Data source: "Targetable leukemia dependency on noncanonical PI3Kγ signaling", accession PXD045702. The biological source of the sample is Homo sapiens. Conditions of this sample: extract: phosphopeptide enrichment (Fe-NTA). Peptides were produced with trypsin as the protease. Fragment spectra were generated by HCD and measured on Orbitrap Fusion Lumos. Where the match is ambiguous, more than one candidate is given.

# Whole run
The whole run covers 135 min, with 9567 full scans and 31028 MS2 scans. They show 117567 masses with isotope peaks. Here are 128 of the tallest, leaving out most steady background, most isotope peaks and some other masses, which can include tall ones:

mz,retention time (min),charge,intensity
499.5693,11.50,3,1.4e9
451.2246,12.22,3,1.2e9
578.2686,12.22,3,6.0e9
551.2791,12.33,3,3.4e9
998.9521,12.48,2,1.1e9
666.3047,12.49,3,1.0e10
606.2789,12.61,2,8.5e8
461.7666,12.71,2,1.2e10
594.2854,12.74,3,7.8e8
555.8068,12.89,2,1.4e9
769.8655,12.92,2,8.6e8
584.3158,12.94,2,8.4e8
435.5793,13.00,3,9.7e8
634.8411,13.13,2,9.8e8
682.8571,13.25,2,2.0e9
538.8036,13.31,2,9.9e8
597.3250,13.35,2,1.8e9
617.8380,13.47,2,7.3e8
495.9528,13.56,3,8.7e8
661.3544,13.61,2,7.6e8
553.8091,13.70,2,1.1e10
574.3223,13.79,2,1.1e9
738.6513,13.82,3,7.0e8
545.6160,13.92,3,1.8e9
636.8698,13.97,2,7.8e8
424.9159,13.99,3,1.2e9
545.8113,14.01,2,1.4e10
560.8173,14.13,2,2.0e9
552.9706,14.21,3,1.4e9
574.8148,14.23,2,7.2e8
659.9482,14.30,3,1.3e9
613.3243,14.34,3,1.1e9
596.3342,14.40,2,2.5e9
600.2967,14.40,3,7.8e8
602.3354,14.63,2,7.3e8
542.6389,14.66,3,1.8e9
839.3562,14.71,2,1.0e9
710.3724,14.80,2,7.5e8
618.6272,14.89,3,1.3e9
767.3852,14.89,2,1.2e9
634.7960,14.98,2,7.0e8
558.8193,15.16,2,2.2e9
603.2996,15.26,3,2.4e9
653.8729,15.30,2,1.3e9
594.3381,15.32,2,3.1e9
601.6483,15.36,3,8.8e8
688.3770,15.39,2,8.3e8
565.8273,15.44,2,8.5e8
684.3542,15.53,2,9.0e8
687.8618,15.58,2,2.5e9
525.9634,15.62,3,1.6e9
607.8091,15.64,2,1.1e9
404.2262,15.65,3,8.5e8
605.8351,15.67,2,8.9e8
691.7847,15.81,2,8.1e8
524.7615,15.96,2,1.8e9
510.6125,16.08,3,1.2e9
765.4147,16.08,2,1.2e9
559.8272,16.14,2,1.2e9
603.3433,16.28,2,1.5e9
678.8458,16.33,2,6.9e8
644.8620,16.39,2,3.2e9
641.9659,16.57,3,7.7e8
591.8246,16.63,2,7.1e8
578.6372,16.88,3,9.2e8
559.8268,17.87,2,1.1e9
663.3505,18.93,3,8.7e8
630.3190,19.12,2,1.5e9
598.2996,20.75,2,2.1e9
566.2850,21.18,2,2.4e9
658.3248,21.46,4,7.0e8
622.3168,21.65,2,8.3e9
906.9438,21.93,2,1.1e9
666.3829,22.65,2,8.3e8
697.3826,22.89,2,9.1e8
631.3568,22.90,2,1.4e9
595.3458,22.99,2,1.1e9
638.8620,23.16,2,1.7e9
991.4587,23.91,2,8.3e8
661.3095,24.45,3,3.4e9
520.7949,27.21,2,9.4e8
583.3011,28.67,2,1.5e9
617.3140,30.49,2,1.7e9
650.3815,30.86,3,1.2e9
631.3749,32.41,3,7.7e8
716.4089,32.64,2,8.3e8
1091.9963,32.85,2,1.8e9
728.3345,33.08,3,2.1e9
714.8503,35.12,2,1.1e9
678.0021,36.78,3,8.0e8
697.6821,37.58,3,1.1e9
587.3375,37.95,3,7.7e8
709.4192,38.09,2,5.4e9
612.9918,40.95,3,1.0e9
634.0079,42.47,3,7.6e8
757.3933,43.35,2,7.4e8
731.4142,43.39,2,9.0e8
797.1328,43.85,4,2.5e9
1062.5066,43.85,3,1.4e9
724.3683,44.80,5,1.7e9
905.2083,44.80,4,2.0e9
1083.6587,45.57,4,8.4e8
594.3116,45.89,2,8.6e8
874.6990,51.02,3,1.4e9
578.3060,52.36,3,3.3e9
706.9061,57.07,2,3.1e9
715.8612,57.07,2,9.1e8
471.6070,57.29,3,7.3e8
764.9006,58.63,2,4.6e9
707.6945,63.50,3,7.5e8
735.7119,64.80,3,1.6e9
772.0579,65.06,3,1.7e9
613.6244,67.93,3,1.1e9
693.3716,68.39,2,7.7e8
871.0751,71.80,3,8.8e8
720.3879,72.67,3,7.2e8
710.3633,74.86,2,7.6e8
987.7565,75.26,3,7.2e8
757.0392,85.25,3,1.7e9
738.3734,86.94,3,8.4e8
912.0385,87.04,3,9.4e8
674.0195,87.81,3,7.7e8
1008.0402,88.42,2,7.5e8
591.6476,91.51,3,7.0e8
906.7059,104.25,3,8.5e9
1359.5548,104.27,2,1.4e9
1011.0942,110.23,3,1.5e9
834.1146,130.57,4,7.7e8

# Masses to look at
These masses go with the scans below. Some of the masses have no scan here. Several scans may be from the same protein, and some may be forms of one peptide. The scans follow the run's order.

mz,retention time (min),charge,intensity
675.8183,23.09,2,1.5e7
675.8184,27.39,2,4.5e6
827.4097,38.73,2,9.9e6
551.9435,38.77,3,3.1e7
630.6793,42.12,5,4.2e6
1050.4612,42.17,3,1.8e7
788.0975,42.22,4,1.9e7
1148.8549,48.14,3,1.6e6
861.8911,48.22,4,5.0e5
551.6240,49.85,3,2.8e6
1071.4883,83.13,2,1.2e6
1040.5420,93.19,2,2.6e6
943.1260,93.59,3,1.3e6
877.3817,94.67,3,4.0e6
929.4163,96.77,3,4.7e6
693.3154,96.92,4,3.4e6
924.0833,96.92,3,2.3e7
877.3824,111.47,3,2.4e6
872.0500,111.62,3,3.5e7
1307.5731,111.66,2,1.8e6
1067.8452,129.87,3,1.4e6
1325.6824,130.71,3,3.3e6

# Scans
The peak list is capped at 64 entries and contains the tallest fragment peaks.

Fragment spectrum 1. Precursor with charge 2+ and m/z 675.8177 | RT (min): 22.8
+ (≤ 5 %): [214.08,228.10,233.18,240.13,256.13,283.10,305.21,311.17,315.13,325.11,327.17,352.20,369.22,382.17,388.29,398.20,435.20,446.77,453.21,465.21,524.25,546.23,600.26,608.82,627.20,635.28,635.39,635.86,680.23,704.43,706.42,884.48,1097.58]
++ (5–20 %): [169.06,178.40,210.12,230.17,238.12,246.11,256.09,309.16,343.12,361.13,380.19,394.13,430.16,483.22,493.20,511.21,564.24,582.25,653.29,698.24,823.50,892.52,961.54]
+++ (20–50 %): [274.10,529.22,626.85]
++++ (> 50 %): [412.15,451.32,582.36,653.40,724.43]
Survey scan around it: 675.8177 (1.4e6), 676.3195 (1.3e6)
Candidate peptides:
* [Acetyl]-SGSSS[Phospho]VAAMK[TMTpro] - 99%
Matched peaks: 451.32 is y1, 582.36 is y2, 653.40 is y3, 724.43 is y4, 823.50 is y5, 274.10 is b3, 361.13 is b4, 627.20 is b6, 698.24 is b7, 635.39 is y3-H2O, 706.42 is y4-H2O, 892.52 is y6-H3PO4, 446.77 is y6-H3PO4^2+, 169.06 is b2-H2O, 256.09 is b3-H2O, 343.12 is b4-H2O, 430.16 is b5-H3PO4, 529.22 is b6-H3PO4, 600.26 is b7-H3PO4, 680.23 is b7-H2O, 246.11 is a3, 305.21 is tag ion

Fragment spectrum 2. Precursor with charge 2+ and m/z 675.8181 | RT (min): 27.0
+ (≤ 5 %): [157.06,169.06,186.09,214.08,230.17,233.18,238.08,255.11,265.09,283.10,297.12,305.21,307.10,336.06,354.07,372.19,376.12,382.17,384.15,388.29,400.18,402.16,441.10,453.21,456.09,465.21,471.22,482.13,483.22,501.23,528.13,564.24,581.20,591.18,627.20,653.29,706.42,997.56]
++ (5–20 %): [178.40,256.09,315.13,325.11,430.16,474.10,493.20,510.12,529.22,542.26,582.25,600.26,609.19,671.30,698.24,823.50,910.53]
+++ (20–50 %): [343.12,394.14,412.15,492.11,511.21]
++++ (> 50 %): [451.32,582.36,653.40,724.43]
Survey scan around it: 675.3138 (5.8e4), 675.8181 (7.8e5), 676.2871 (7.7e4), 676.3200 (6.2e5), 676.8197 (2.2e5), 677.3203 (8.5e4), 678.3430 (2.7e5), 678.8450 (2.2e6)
Same precursor as scan 1, but 4 min later. A modification may sit on another residue here, which would move the fragments between the two sites. The peaks in common include that scan's b6, b7, y1, y2, y3, y4 and y5.
Candidate peptides:
* [Acetyl]-S[Phospho]GSSSVAAMK[TMTpro] - 65%
* [Acetyl]-SGS[Phospho]SSVAAMK[TMTpro] - 30%
Too few site-determining ions to place the modification firmly.
Matched peaks (best match): 451.32 is y1, 582.36 is y2, 653.40 is y3, 724.43 is y4, 823.50 is y5, 910.53 is y6, 997.56 is y7, 354.07 is b3, 441.10 is b4, 528.13 is b5, 627.20 is b6, 698.24 is b7, 706.42 is y4-H2O, 169.06 is b2-H3PO4, 256.09 is b3-H3PO4, 336.06 is b3-H2O, 343.12 is b4-H3PO4, 430.16 is b5-H3PO4, 510.12 is b5-H2O, 529.22 is b6-H3PO4, 609.19 is b6-H2O, 600.26 is b7-H3PO4, 671.30 is b8-H3PO4, 305.21 is tag ion

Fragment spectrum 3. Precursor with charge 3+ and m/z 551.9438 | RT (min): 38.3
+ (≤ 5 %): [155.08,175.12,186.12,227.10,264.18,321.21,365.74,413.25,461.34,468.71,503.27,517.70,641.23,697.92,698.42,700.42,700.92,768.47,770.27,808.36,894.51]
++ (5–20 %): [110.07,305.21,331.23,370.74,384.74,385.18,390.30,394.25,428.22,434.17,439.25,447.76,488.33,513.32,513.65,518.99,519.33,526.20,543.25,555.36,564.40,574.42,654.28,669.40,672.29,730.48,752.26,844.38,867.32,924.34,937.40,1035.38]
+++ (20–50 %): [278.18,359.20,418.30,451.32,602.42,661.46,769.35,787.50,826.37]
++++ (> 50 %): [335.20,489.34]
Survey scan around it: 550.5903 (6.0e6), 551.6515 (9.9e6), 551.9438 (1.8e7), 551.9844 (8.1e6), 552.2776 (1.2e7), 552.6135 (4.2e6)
Candidate peptides:
* [TMTpro]-LAIQGPEDS[Phospho]PSR - 98%
Matched peaks: 175.12 is y1, 359.20 is y3, 526.20 is y4, 641.23 is y5, 770.27 is y6, 867.32 is y7, 434.17 is y7^2+, 924.34 is y8, 418.30 is b1, 489.34 is b2, 602.42 is b3, 730.48 is b4, 787.50 is b5, 428.22 is y4-H3PO4, 543.25 is y5-H3PO4, 672.29 is y6-H3PO4, 752.26 is y6-H2O, 769.35 is y7-H3PO4, 385.18 is y7-H3PO4^2+, 826.37 is y8-H3PO4, 1035.38 is y9-NH3, 517.70 is y9-H2O^2+, 390.30 is a1, 461.34 is a2, 574.42 is a3, 155.08 is internal GP, 227.10 is internal PE, 305.21 is tag ion

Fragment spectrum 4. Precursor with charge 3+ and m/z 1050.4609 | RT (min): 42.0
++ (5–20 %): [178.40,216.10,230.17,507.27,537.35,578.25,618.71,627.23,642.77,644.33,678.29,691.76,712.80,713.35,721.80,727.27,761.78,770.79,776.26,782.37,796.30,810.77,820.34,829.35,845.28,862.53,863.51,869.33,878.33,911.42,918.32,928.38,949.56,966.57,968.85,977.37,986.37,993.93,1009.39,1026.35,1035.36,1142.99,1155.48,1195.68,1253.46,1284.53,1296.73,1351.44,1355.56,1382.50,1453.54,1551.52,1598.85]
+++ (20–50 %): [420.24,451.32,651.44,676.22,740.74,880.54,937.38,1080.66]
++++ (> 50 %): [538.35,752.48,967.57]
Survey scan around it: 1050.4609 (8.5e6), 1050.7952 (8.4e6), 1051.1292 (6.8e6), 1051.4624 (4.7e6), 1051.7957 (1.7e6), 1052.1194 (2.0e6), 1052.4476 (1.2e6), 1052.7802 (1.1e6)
Candidate peptides:
* [TMTpro]-DSHS[Phospho]S[Phospho]EEDEASSQTDLSQTISK[TMTpro] - 99%
Matched peaks: 451.32 is y1, 538.35 is y2, 651.44 is y3, 752.48 is y4, 880.54 is y5, 967.57 is y6, 1080.66 is y7, 1195.68 is y8, 1296.73 is y9, 1598.85 is y12, 420.24 is b1, 507.27 is b2, 644.33 is b3, 618.71 is b7^2+, 1351.44 is b8, 676.22 is b8^2+, 740.74 is b9^2+, 1551.52 is b10, 776.26 is b10^2+, 1035.36 is b15^2+, 862.53 is y5-H2O, 863.51 is y5-NH3, 949.56 is y6-H2O, 713.35 is b4-H3PO4, 1009.39 is b6-H3PO4, 1253.46 is b8-H3PO4, 627.23 is b8-H3PO4^2+, 1382.50 is b9-H3PO4, 691.76 is b9-H3PO4^2+, 1453.54 is b10-H3PO4, 727.27 is b10-H3PO4^2+, 770.79 is b11-H3PO4^2+, 810.77 is b11-H2O^2+, 878.33 is b13-H3PO4^2+, 918.32 is b13-H2O^2+, 968.85 is b14-H2O^2+, 986.37 is b15-H3PO4^2+, 1026.35 is b15-H2O^2+, 216.10 is internal SQ

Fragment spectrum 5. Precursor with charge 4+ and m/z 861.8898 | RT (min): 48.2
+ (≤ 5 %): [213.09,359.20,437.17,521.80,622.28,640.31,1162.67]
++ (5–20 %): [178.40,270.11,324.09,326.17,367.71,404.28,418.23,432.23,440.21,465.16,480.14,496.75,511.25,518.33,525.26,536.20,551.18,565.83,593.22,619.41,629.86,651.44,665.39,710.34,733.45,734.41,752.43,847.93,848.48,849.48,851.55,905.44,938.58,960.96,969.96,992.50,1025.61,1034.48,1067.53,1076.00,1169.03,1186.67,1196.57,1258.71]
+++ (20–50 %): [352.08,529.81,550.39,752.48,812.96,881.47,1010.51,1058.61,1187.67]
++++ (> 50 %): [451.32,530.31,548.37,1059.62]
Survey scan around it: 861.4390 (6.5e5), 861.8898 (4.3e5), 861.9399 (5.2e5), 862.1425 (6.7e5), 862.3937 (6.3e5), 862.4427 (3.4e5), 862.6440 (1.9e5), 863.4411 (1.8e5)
Candidate peptides:
* [TMTpro]-VNFSEEGET[Phospho]EEDDQDSSHSSVTTVK[TMTpro] - 98%
Matched peaks: 451.32 is y1, 550.39 is y2, 651.44 is y3, 752.48 is y4, 851.55 is y5, 938.58 is y6, 1025.61 is y7, 1162.67 is y8, 847.93 is y13^2+, 905.44 is y14^2+, 969.96 is y15^2+, 1034.48 is y16^2+, 404.28 is b1, 518.33 is b2, 665.39 is b3, 752.43 is b4, 881.47 is b5, 1010.51 is b6, 1067.53 is b7, 1196.57 is b8, 960.96 is y15-H2O^2+, 1076.00 is y17-H3PO4^2+, 1169.03 is y19-H3PO4^2+, 734.41 is b4-H2O, 992.50 is b6-H2O

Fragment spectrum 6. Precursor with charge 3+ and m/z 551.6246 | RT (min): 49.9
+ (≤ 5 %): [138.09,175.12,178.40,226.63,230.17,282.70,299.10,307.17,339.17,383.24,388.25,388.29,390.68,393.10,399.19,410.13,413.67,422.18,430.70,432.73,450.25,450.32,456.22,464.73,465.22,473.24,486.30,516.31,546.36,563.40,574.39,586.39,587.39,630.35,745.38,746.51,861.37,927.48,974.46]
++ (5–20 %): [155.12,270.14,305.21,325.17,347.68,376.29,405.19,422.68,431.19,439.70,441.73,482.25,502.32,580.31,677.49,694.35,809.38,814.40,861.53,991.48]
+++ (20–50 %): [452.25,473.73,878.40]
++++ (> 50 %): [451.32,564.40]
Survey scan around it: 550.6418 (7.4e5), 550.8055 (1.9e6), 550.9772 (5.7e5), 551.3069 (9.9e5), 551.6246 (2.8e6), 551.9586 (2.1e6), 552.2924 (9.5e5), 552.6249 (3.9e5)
Candidate peptides:
* [TMTpro]-M[Oxidation]QNDS[Phospho]ILK[TMTpro] - 99%
Matched peaks: 451.32 is y1, 564.40 is y2, 282.70 is y2^2+, 677.49 is y3, 452.25 is b1, 580.31 is b2, 694.35 is b3, 809.38 is b4, 746.51 is y4-H3PO4, 861.53 is y5-H3PO4, 516.31 is b2-CH4SO, 630.35 is b3-CH4SO, 745.38 is b4-CH4SO, 878.40 is b5-H3PO4, 991.48 is b6-H3PO4, 305.21 is tag ion

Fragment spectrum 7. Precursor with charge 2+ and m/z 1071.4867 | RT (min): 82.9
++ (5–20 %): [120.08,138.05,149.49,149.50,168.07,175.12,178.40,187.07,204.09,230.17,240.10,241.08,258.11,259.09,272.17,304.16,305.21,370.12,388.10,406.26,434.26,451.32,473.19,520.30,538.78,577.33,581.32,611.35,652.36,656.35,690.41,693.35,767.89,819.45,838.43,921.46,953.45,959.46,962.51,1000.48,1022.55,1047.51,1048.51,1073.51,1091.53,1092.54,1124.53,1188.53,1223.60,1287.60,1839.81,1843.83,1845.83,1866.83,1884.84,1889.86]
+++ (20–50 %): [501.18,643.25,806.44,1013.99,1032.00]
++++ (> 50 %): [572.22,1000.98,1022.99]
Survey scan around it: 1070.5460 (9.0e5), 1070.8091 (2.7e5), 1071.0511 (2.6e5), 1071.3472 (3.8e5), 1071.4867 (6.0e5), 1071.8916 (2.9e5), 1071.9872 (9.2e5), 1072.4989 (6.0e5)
Candidate peptides:
* [TMTpro]-EFAGEDTS[Phospho]DLFLEER - 55%
* [TMTpro]-EFAGEDT[Phospho]SDLFLEER - 35%
Too few site-determining ions to place the modification firmly.
Matched peaks (best match): 175.12 is y1, 304.16 is y2, 693.35 is y5, 806.44 is y6, 921.46 is y7, 434.26 is b1, 581.32 is b2, 652.36 is b3, 838.43 is b5, 953.45 is b6, 1091.53 is y9-H3PO4, 406.26 is a1, 120.08 is imm. F, 305.21 is tag ion

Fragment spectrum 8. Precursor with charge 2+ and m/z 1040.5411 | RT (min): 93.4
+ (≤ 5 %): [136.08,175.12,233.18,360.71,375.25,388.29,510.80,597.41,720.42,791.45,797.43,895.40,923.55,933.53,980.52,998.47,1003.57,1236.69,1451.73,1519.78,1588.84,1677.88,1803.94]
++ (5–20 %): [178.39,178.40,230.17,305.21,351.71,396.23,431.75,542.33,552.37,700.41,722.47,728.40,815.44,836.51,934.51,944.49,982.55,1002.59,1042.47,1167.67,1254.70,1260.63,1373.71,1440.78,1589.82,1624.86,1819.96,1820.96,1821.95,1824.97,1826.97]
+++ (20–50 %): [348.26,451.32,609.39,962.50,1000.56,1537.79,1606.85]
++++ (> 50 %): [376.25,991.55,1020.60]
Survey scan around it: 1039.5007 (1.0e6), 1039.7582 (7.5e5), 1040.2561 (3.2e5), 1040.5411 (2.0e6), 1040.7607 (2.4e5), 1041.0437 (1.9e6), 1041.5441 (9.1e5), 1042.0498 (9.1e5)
Candidate peptides:
* [TMTpro]-APS[Phospho]WSFPSNLGTK[TMTpro] - 99%
Matched peaks: 451.32 is y1, 552.37 is y2, 609.39 is y3, 722.47 is y4, 836.51 is y5, 923.55 is y6, 1020.60 is y7, 510.80 is y7^2+, 1167.67 is y8, 1254.70 is y9, 1440.78 is y10, 376.25 is b1, 1002.59 is y7-H2O, 1003.57 is y7-NH3, 1236.69 is y9-H2O, 1606.85 is y12-H3PO4, 542.33 is b3-H3PO4, 728.40 is b4-H3PO4, 815.44 is b5-H3PO4, 895.40 is b5-H2O, 962.50 is b6-H3PO4, 1042.47 is b6-H2O, 1260.63 is b9-H3PO4, 1373.71 is b10-H3PO4, 348.26 is a1, 991.55 is p-H3PO4^2+, 305.21 is tag ion

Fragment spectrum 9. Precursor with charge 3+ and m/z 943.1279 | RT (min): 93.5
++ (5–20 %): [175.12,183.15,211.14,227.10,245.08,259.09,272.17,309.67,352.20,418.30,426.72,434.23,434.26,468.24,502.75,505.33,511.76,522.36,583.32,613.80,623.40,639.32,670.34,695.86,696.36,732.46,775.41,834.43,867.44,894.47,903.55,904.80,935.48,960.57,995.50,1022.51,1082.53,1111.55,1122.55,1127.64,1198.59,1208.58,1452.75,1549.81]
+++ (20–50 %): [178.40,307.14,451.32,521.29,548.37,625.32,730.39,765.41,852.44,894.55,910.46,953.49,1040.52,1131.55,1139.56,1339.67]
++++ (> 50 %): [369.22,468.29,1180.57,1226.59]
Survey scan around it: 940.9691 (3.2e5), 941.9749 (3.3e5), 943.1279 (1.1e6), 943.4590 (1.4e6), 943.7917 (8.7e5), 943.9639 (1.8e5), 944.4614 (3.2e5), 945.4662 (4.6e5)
Candidate peptides:
* [TMTpro]-ESPFSTSAS[Phospho]PLLSGSQHFDVPPR - 99%
Matched peaks: 175.12 is y1, 272.17 is y2, 369.22 is y3, 468.29 is y4, 583.32 is y5, 730.39 is y6, 867.44 is y7, 434.23 is y7^2+, 995.50 is y8, 1082.53 is y9, 1139.56 is y10, 1226.59 is y11, 613.80 is y11^2+, 1339.67 is y12, 670.34 is y12^2+, 1452.75 is y13, 1549.81 is y14, 775.41 is y14^2+, 434.26 is b1, 521.29 is b2, 765.41 is b4, 852.44 is b5, 953.49 is b6, 1040.52 is b7, 1111.55 is b8, 352.20 is y3-NH3, 1208.58 is y11-H2O, 834.43 is b5-H2O, 935.48 is b6-H2O, 1022.51 is b7-H2O, 1180.57 is b9-H3PO4, 1131.55 is b19-H3PO4^2+, 910.46 is p-H3PO4^3+, 183.15 is internal PL-CO, 211.14 is internal PL

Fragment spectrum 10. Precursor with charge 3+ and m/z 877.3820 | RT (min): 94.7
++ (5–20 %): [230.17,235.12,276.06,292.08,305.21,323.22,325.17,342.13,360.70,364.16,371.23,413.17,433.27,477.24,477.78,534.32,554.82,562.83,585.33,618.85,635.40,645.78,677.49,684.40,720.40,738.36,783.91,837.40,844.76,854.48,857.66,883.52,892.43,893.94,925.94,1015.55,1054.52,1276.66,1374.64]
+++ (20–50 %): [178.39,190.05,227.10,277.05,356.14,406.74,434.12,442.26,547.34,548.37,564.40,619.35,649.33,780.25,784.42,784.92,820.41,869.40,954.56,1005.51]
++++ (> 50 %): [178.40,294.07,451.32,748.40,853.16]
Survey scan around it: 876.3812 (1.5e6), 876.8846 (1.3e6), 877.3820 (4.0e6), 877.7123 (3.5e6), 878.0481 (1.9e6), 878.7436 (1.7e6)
Candidate peptides:
* [TMTpro]-QM[Oxidation]S[Phospho]VPGIFNPHEIPEEMC[Carbamidomethyl]D - 99%
Matched peaks: 294.07 is y2, 780.25 is y6, 433.27 is b1, 1374.64 is b9, 869.40 is b12^2+, 925.94 is b13^2+, 276.06 is y2-H2O, 649.33 is b3-H3PO4, 748.40 is b4-H3PO4, 1015.55 is b7-H3PO4, 1276.66 is b9-H3PO4, 820.41 is b12-H3PO4^2+, 1054.52 is b16-H3PO4^2+, 356.14 is internal PEE, 364.16 is internal PHE, 477.24 is internal PHEI, 305.21 is tag ion

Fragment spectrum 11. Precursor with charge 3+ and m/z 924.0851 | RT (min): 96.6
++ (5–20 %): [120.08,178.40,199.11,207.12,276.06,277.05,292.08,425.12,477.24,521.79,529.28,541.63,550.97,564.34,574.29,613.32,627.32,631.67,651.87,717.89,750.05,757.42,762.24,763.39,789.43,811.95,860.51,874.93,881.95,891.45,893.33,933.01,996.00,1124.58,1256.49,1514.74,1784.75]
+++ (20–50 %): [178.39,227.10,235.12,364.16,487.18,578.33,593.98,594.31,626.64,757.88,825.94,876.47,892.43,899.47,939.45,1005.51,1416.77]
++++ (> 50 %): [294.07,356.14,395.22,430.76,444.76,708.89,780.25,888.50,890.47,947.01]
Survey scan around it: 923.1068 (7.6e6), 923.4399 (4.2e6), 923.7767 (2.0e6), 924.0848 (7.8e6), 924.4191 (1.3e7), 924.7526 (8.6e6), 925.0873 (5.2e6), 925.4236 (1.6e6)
Against scan 10, this peptide measures about 140.11 Da heavier. Recurring here: that scan's y2 and y6. Shifted by that mass, divided by the ion's charge: scan 10's b9 to 1514.74 (b10 here), b12^2+ to 939.45 (b13^2+ here), b13^2+ to 996.00 (b14^2+ here).
Candidate peptides:
* [TMTpro]-RQMS[Phospho]VPGIFNPHEIPEEMC[Carbamidomethyl]D - 99%
Matched peaks: 294.07 is y2, 425.12 is y3, 780.25 is y6, 893.33 is y7, 1256.49 is y10, 1784.75 is y15, 627.32 is b8^2+, 1514.74 is b10, 757.88 is b10^2+, 874.93 is b12^2+, 939.45 is b13^2+, 996.00 is b14^2+, 276.06 is y2-H2O, 762.24 is y6-H2O, 789.43 is b4-H3PO4, 395.22 is b4-H3PO4^2+, 888.50 is b5-H3PO4, 444.76 is b5-H3PO4^2+, 521.79 is b7-H3PO4^2+, 578.33 is b8-H3PO4^2+, 651.87 is b9-H3PO4^2+, 1416.77 is b10-H3PO4, 708.89 is b10-H3PO4^2+, 757.42 is b11-H3PO4^2+, 825.94 is b12-H3PO4^2+, 890.47 is b13-H3PO4^2+, 947.01 is b14-H3PO4^2+, 1124.58 is b17-H3PO4^2+, 199.11 is internal PE-CO, 207.12 is internal PH-CO, 227.10 is internal PE, 235.12 is internal PH, 292.08 is internal MC[Carbamidomethyl], 356.14 is internal PEE, 364.16 is internal PHE, 477.24 is internal PHEI, 487.18 is internal PEEM, 529.28 is internal PGIFN, 574.29 is internal PHEIP, 120.08 is imm. F

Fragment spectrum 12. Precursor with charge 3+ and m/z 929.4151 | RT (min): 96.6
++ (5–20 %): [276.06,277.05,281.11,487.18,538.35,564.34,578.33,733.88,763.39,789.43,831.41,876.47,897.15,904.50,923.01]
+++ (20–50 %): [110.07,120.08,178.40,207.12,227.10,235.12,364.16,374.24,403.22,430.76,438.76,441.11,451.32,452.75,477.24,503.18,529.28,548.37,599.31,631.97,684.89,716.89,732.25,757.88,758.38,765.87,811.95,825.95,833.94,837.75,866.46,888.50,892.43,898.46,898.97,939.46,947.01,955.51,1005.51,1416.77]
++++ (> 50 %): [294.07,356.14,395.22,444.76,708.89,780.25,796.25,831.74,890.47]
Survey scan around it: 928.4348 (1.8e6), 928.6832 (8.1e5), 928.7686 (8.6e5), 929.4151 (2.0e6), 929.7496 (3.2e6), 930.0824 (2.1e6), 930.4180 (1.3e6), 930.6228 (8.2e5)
Against scan 11, the neutral mass is about 15.99 Da heavier. Shared peaks include scan 11's b10^2+, b13^2+ and y2. Shifted by that mass: scan 11's y3 to 441.11, y6 to 796.25.
Candidate peptides:
* [TMTpro]-RQMS[Phospho]VPGIFNPHEIPEEM[Oxidation]C[Carbamidomethyl]D - 90%
Matched peaks: 294.07 is y2, 441.11 is y3, 796.25 is y6, 757.88 is b10^2+, 939.46 is b13^2+, 276.06 is y2-H2O, 732.25 is y6-CH4SO, 789.43 is b4-H3PO4, 395.22 is b4-H3PO4^2+, 888.50 is b5-H3PO4, 444.76 is b5-H3PO4^2+, 578.33 is b8-H3PO4^2+, 1416.77 is b10-H3PO4, 708.89 is b10-H3PO4^2+, 825.95 is b12-H3PO4^2+, 890.47 is b13-H3PO4^2+, 947.01 is b14-H3PO4^2+, 356.14 is internal PEE, 364.16 is internal PHE, 477.24 is internal PHEI, 503.18 is internal PEEM[Oxidation], 529.28 is internal PGIFN, 110.07 is imm. H, 120.08 is imm. F, 758.38 is b10^2+ iso1

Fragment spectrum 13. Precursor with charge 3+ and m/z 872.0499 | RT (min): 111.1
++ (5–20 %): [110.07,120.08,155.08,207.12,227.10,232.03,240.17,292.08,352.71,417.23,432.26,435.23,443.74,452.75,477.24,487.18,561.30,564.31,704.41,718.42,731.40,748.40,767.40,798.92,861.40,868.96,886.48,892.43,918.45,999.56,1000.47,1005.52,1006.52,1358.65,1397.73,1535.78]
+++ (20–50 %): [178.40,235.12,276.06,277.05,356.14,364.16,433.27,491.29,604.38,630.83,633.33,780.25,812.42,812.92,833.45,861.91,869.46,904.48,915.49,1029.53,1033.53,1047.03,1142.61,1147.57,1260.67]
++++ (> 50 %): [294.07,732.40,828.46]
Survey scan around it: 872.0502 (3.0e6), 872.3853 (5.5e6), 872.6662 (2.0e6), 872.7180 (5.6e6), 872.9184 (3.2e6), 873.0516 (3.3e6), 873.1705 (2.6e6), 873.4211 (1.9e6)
Relative to scan 10, this peptide measures about 16.00 Da lighter. The peaks in common include scan 10's b1, y2 and y6. Moved by the same mass, divided by the ion's charge: scan 10's b9 to 1358.65, b12^2+ to 861.40.
Candidate peptides:
* [TMTpro]-QMS[Phospho]VPGIFNPHEIPEEMC[Carbamidomethyl]D - 98%
Matched peaks: 294.07 is y2, 780.25 is y6, 433.27 is b1, 564.31 is b2, 1358.65 is b9, 861.40 is b12^2+, 276.06 is y2-H2O, 633.33 is b3-H3PO4, 732.40 is b4-H3PO4, 886.48 is b6-H3PO4, 999.56 is b7-H3PO4, 1260.67 is b9-H3PO4, 812.42 is b12-H3PO4^2+, 868.96 is b13-H3PO4^2+, 356.14 is internal PEE, 364.16 is internal PHE, 477.24 is internal PHEI, 487.18 is internal PEEM, 110.07 is imm. H, 120.08 is imm. F, 812.92 is b12-H3PO4^2+ iso1, 869.46 is b13-H3PO4^2+ iso1

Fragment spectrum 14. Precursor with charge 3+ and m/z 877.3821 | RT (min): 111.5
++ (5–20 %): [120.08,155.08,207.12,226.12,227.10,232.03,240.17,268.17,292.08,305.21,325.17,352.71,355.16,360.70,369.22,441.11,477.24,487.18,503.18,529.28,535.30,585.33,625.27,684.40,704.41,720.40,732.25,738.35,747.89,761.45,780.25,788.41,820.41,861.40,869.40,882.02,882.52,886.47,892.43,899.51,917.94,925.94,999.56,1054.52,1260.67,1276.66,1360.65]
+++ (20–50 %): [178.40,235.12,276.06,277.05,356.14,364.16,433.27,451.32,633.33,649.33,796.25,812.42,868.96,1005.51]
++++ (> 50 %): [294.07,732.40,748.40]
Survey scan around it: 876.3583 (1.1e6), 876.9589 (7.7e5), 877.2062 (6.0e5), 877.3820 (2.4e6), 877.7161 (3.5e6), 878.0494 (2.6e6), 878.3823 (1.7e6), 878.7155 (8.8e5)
Relative to scan 13, this peptide measures about 16.00 Da heavier. The peaks in common include scan 13's b1, b12^2+ and y2. Moved by the same mass: that scan's y6 to 796.25.
Candidate peptides:
* [TMTpro]-QMS[Phospho]VPGIFNPHEIPEEM[Oxidation]C[Carbamidomethyl]D - 99%
Matched peaks: 294.07 is y2, 441.11 is y3, 796.25 is y6, 433.27 is b1, 861.40 is b12^2+, 917.94 is b13^2+, 276.06 is y2-H2O, 732.25 is y6-CH4SO, 633.33 is b3-H3PO4, 732.40 is b4-H3PO4, 886.47 is b6-H3PO4, 999.56 is b7-H3PO4, 1260.67 is b9-H3PO4, 747.89 is b11-H3PO4^2+, 812.42 is b12-H3PO4^2+, 868.96 is b13-H3PO4^2+, 268.17 is internal PGI, 356.14 is internal PEE, 364.16 is internal PHE, 477.24 is internal PHEI, 503.18 is internal PEEM[Oxidation], 529.28 is internal PGIFN, 120.08 is imm. F, 305.21 is tag ion

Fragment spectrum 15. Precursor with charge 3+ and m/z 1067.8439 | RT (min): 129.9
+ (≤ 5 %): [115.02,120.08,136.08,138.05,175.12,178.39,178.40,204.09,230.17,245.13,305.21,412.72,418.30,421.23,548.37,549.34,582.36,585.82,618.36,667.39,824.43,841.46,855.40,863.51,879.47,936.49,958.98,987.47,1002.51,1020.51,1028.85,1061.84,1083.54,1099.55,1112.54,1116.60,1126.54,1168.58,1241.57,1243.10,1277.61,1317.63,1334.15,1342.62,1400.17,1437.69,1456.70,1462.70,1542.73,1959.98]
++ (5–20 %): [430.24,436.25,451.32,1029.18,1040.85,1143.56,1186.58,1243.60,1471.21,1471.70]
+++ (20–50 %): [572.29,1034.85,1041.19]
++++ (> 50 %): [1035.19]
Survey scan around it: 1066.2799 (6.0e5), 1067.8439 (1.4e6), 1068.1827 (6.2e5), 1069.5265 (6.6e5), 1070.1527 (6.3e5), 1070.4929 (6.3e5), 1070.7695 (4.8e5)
Candidate peptides:
* [TMTpro]-MLS[Phospho]GGFGYSPFLSITDGNMPGTRPASR via the M+1 peak - 90%
Matched peaks: 175.12 is y1, 430.24 is y4, 841.46 is y8, 421.23 is y8^2+, 1143.56 is y11, 572.29 is y11^2+, 958.98 is y18^2+, 1002.51 is y19^2+, 1112.54 is y21^2+, 1243.10 is y24^2+, 436.25 is b1, 549.34 is b2, 824.43 is y8-NH3, 412.72 is y8-NH3^2+, 1126.54 is y11-NH3, 1241.57 is y12-NH3, 1342.62 is y13-NH3, 1542.73 is y15-NH3, 1277.61 is y25-H3PO4^2+, 1334.15 is y26-H3PO4^2+, 618.36 is b3-H3PO4, 879.47 is b6-H3PO4, 936.49 is b7-H3PO4, 1099.55 is b8-H3PO4, 1186.58 is b9-H3PO4, 1959.98 is b16-H3PO4, 1034.85 is p-H3PO4^3+, 1061.84 is p-NH3^3+, 245.13 is internal PF, 120.08 is imm. F, 136.08 is imm. Y, 305.21 is tag ion, 1035.19 is p-H3PO4^3+ iso1, 1243.60 is y24^2+ iso1

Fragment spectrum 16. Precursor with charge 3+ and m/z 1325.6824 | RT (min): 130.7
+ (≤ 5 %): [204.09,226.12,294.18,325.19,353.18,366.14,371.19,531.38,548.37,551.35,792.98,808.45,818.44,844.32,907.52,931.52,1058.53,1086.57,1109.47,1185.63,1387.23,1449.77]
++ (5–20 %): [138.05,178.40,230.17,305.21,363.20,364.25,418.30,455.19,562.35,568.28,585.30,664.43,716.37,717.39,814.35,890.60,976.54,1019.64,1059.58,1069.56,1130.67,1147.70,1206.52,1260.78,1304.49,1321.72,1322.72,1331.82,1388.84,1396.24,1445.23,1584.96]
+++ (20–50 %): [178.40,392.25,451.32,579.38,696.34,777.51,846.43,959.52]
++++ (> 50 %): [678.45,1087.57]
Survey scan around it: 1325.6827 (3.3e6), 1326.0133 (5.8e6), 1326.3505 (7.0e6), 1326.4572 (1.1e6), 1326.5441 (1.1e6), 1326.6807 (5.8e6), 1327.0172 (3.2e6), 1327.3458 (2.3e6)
Candidate peptides:
* [TMTpro]-SPPMELQPPVS[Phospho]PQQSEC[Carbamidomethyl]NPVGALQELVVQK[TMTpro] - 90%
* [TMTpro]-SPPMELQPPVSPQQS[Phospho]EC[Carbamidomethyl]NPVGALQELVVQK[TMTpro] - 10%
Too few site-determining ions to place the modification firmly.
Matched peaks (best match): 451.32 is y1, 579.38 is y2, 678.45 is y3, 777.51 is y4, 890.60 is y5, 1019.64 is y6, 1147.70 is y7, 1260.78 is y8, 1331.82 is y9, 1388.84 is y10, 1584.96 is y12, 792.98 is y12^2+, 392.25 is b1, 717.39 is b4, 846.43 is b5, 959.52 is b6, 1087.57 is b7, 562.35 is y2-NH3, 1130.67 is y7-NH3, 1069.56 is b7-H2O, 1449.77 is b11-H3PO4, 364.25 is a1, 818.44 is a5, 931.52 is a6, 1059.58 is a7, 226.12 is internal QP, 294.18 is internal PPV, 325.19 is internal PVGA, 353.18 is internal ELQ-H2O, 371.19 is internal ELQ, 455.19 is internal PPME, 568.28 is internal PPMEL, 696.34 is internal PPMELQ, 305.21 is tag ion

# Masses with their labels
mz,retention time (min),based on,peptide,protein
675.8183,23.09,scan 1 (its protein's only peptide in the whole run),[Acetyl]-SGSSS[Phospho]VAAMK[TMTpro],GNG5 (rests on one peptide)
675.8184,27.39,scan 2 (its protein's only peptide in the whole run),[Acetyl]-S[Phospho]GSSSVAAMK[TMTpro] (site uncertain),GNG5 (rests on one peptide)
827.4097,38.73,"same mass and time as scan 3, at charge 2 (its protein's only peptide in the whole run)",[TMTpro]-LAIQGPEDS[Phospho]PSR,MLF2 (rests on one peptide)
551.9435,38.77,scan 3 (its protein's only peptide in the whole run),[TMTpro]-LAIQGPEDS[Phospho]PSR,MLF2 (rests on one peptide)
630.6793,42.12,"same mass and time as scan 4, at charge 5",[TMTpro]-DSHS[Phospho]S[Phospho]EEDEASSQTDLSQTISK[TMTpro],TOR1AIP1
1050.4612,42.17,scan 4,[TMTpro]-DSHS[Phospho]S[Phospho]EEDEASSQTDLSQTISK[TMTpro],TOR1AIP1
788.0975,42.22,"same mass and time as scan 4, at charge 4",[TMTpro]-DSHS[Phospho]S[Phospho]EEDEASSQTDLSQTISK[TMTpro],TOR1AIP1
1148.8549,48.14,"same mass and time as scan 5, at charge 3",[TMTpro]-VNFSEEGET[Phospho]EEDDQDSSHSSVTTVK[TMTpro],TOR1AIP1
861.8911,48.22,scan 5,[TMTpro]-VNFSEEGET[Phospho]EEDDQDSSHSSVTTVK[TMTpro],TOR1AIP1
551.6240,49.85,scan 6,[TMTpro]-M[Oxidation]QNDS[Phospho]ILK[TMTpro],TOR1AIP1
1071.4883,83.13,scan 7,[TMTpro]-EFAGEDTS[Phospho]DLFLEER (site uncertain),XPO1
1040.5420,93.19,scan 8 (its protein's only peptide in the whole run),[TMTpro]-APS[Phospho]WSFPSNLGTK[TMTpro],DPH7 (rests on one peptide)
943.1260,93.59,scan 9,[TMTpro]-ESPFSTSAS[Phospho]PLLSGSQHFDVPPR,XPO1
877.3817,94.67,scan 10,[TMTpro]-QM[Oxidation]S[Phospho]VPGIFNPHEIPEEMC[Carbamidomethyl]D,XPO1
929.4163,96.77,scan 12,[TMTpro]-RQMS[Phospho]VPGIFNPHEIPEEM[Oxidation]C[Carbamidomethyl]D,XPO1
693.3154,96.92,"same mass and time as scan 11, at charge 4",[TMTpro]-RQMS[Phospho]VPGIFNPHEIPEEMC[Carbamidomethyl]D,XPO1
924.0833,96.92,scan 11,[TMTpro]-RQMS[Phospho]VPGIFNPHEIPEEMC[Carbamidomethyl]D,XPO1
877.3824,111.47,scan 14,[TMTpro]-QMS[Phospho]VPGIFNPHEIPEEM[Oxidation]C[Carbamidomethyl]D,XPO1
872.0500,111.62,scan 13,[TMTpro]-QMS[Phospho]VPGIFNPHEIPEEMC[Carbamidomethyl]D,XPO1
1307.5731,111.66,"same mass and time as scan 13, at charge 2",[TMTpro]-QMS[Phospho]VPGIFNPHEIPEEMC[Carbamidomethyl]D,XPO1
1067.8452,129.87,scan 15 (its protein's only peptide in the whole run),[TMTpro]-MLS[Phospho]GGFGYSPFLSITDGNMPGTRPASR via the M+1 peak,MLF2 (rests on one peptide)
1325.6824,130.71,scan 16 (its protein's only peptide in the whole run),[TMTpro]-SPPMELQPPVS[Phospho]PQQSEC[Carbamidomethyl]NPVGALQELVVQK[TMTpro] (site uncertain),TARBP2 (rests on one peptide)

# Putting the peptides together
- Scans 3 and 15: 2 peptides of Myeloid leukemia factor 2 (MLF2, Q15773). These scans cover residues 30-56 and 230-241 of its 248 residues.
- Scans 4, 5 and 6: 3 peptides of Torsin-1A-interacting protein 1 (TOR1AIP1, Q5JTV8). These scans cover residues 153-174, 212-236 and 301-308 of its 583 residues.
- Scans 7, 9, 10, 11, 12, 13 and 14: 4 peptides of Exportin-1 (XPO1, O14980). These scans cover residues 383-405, 1024-1038 and 1052-1071 of its 1071 residues.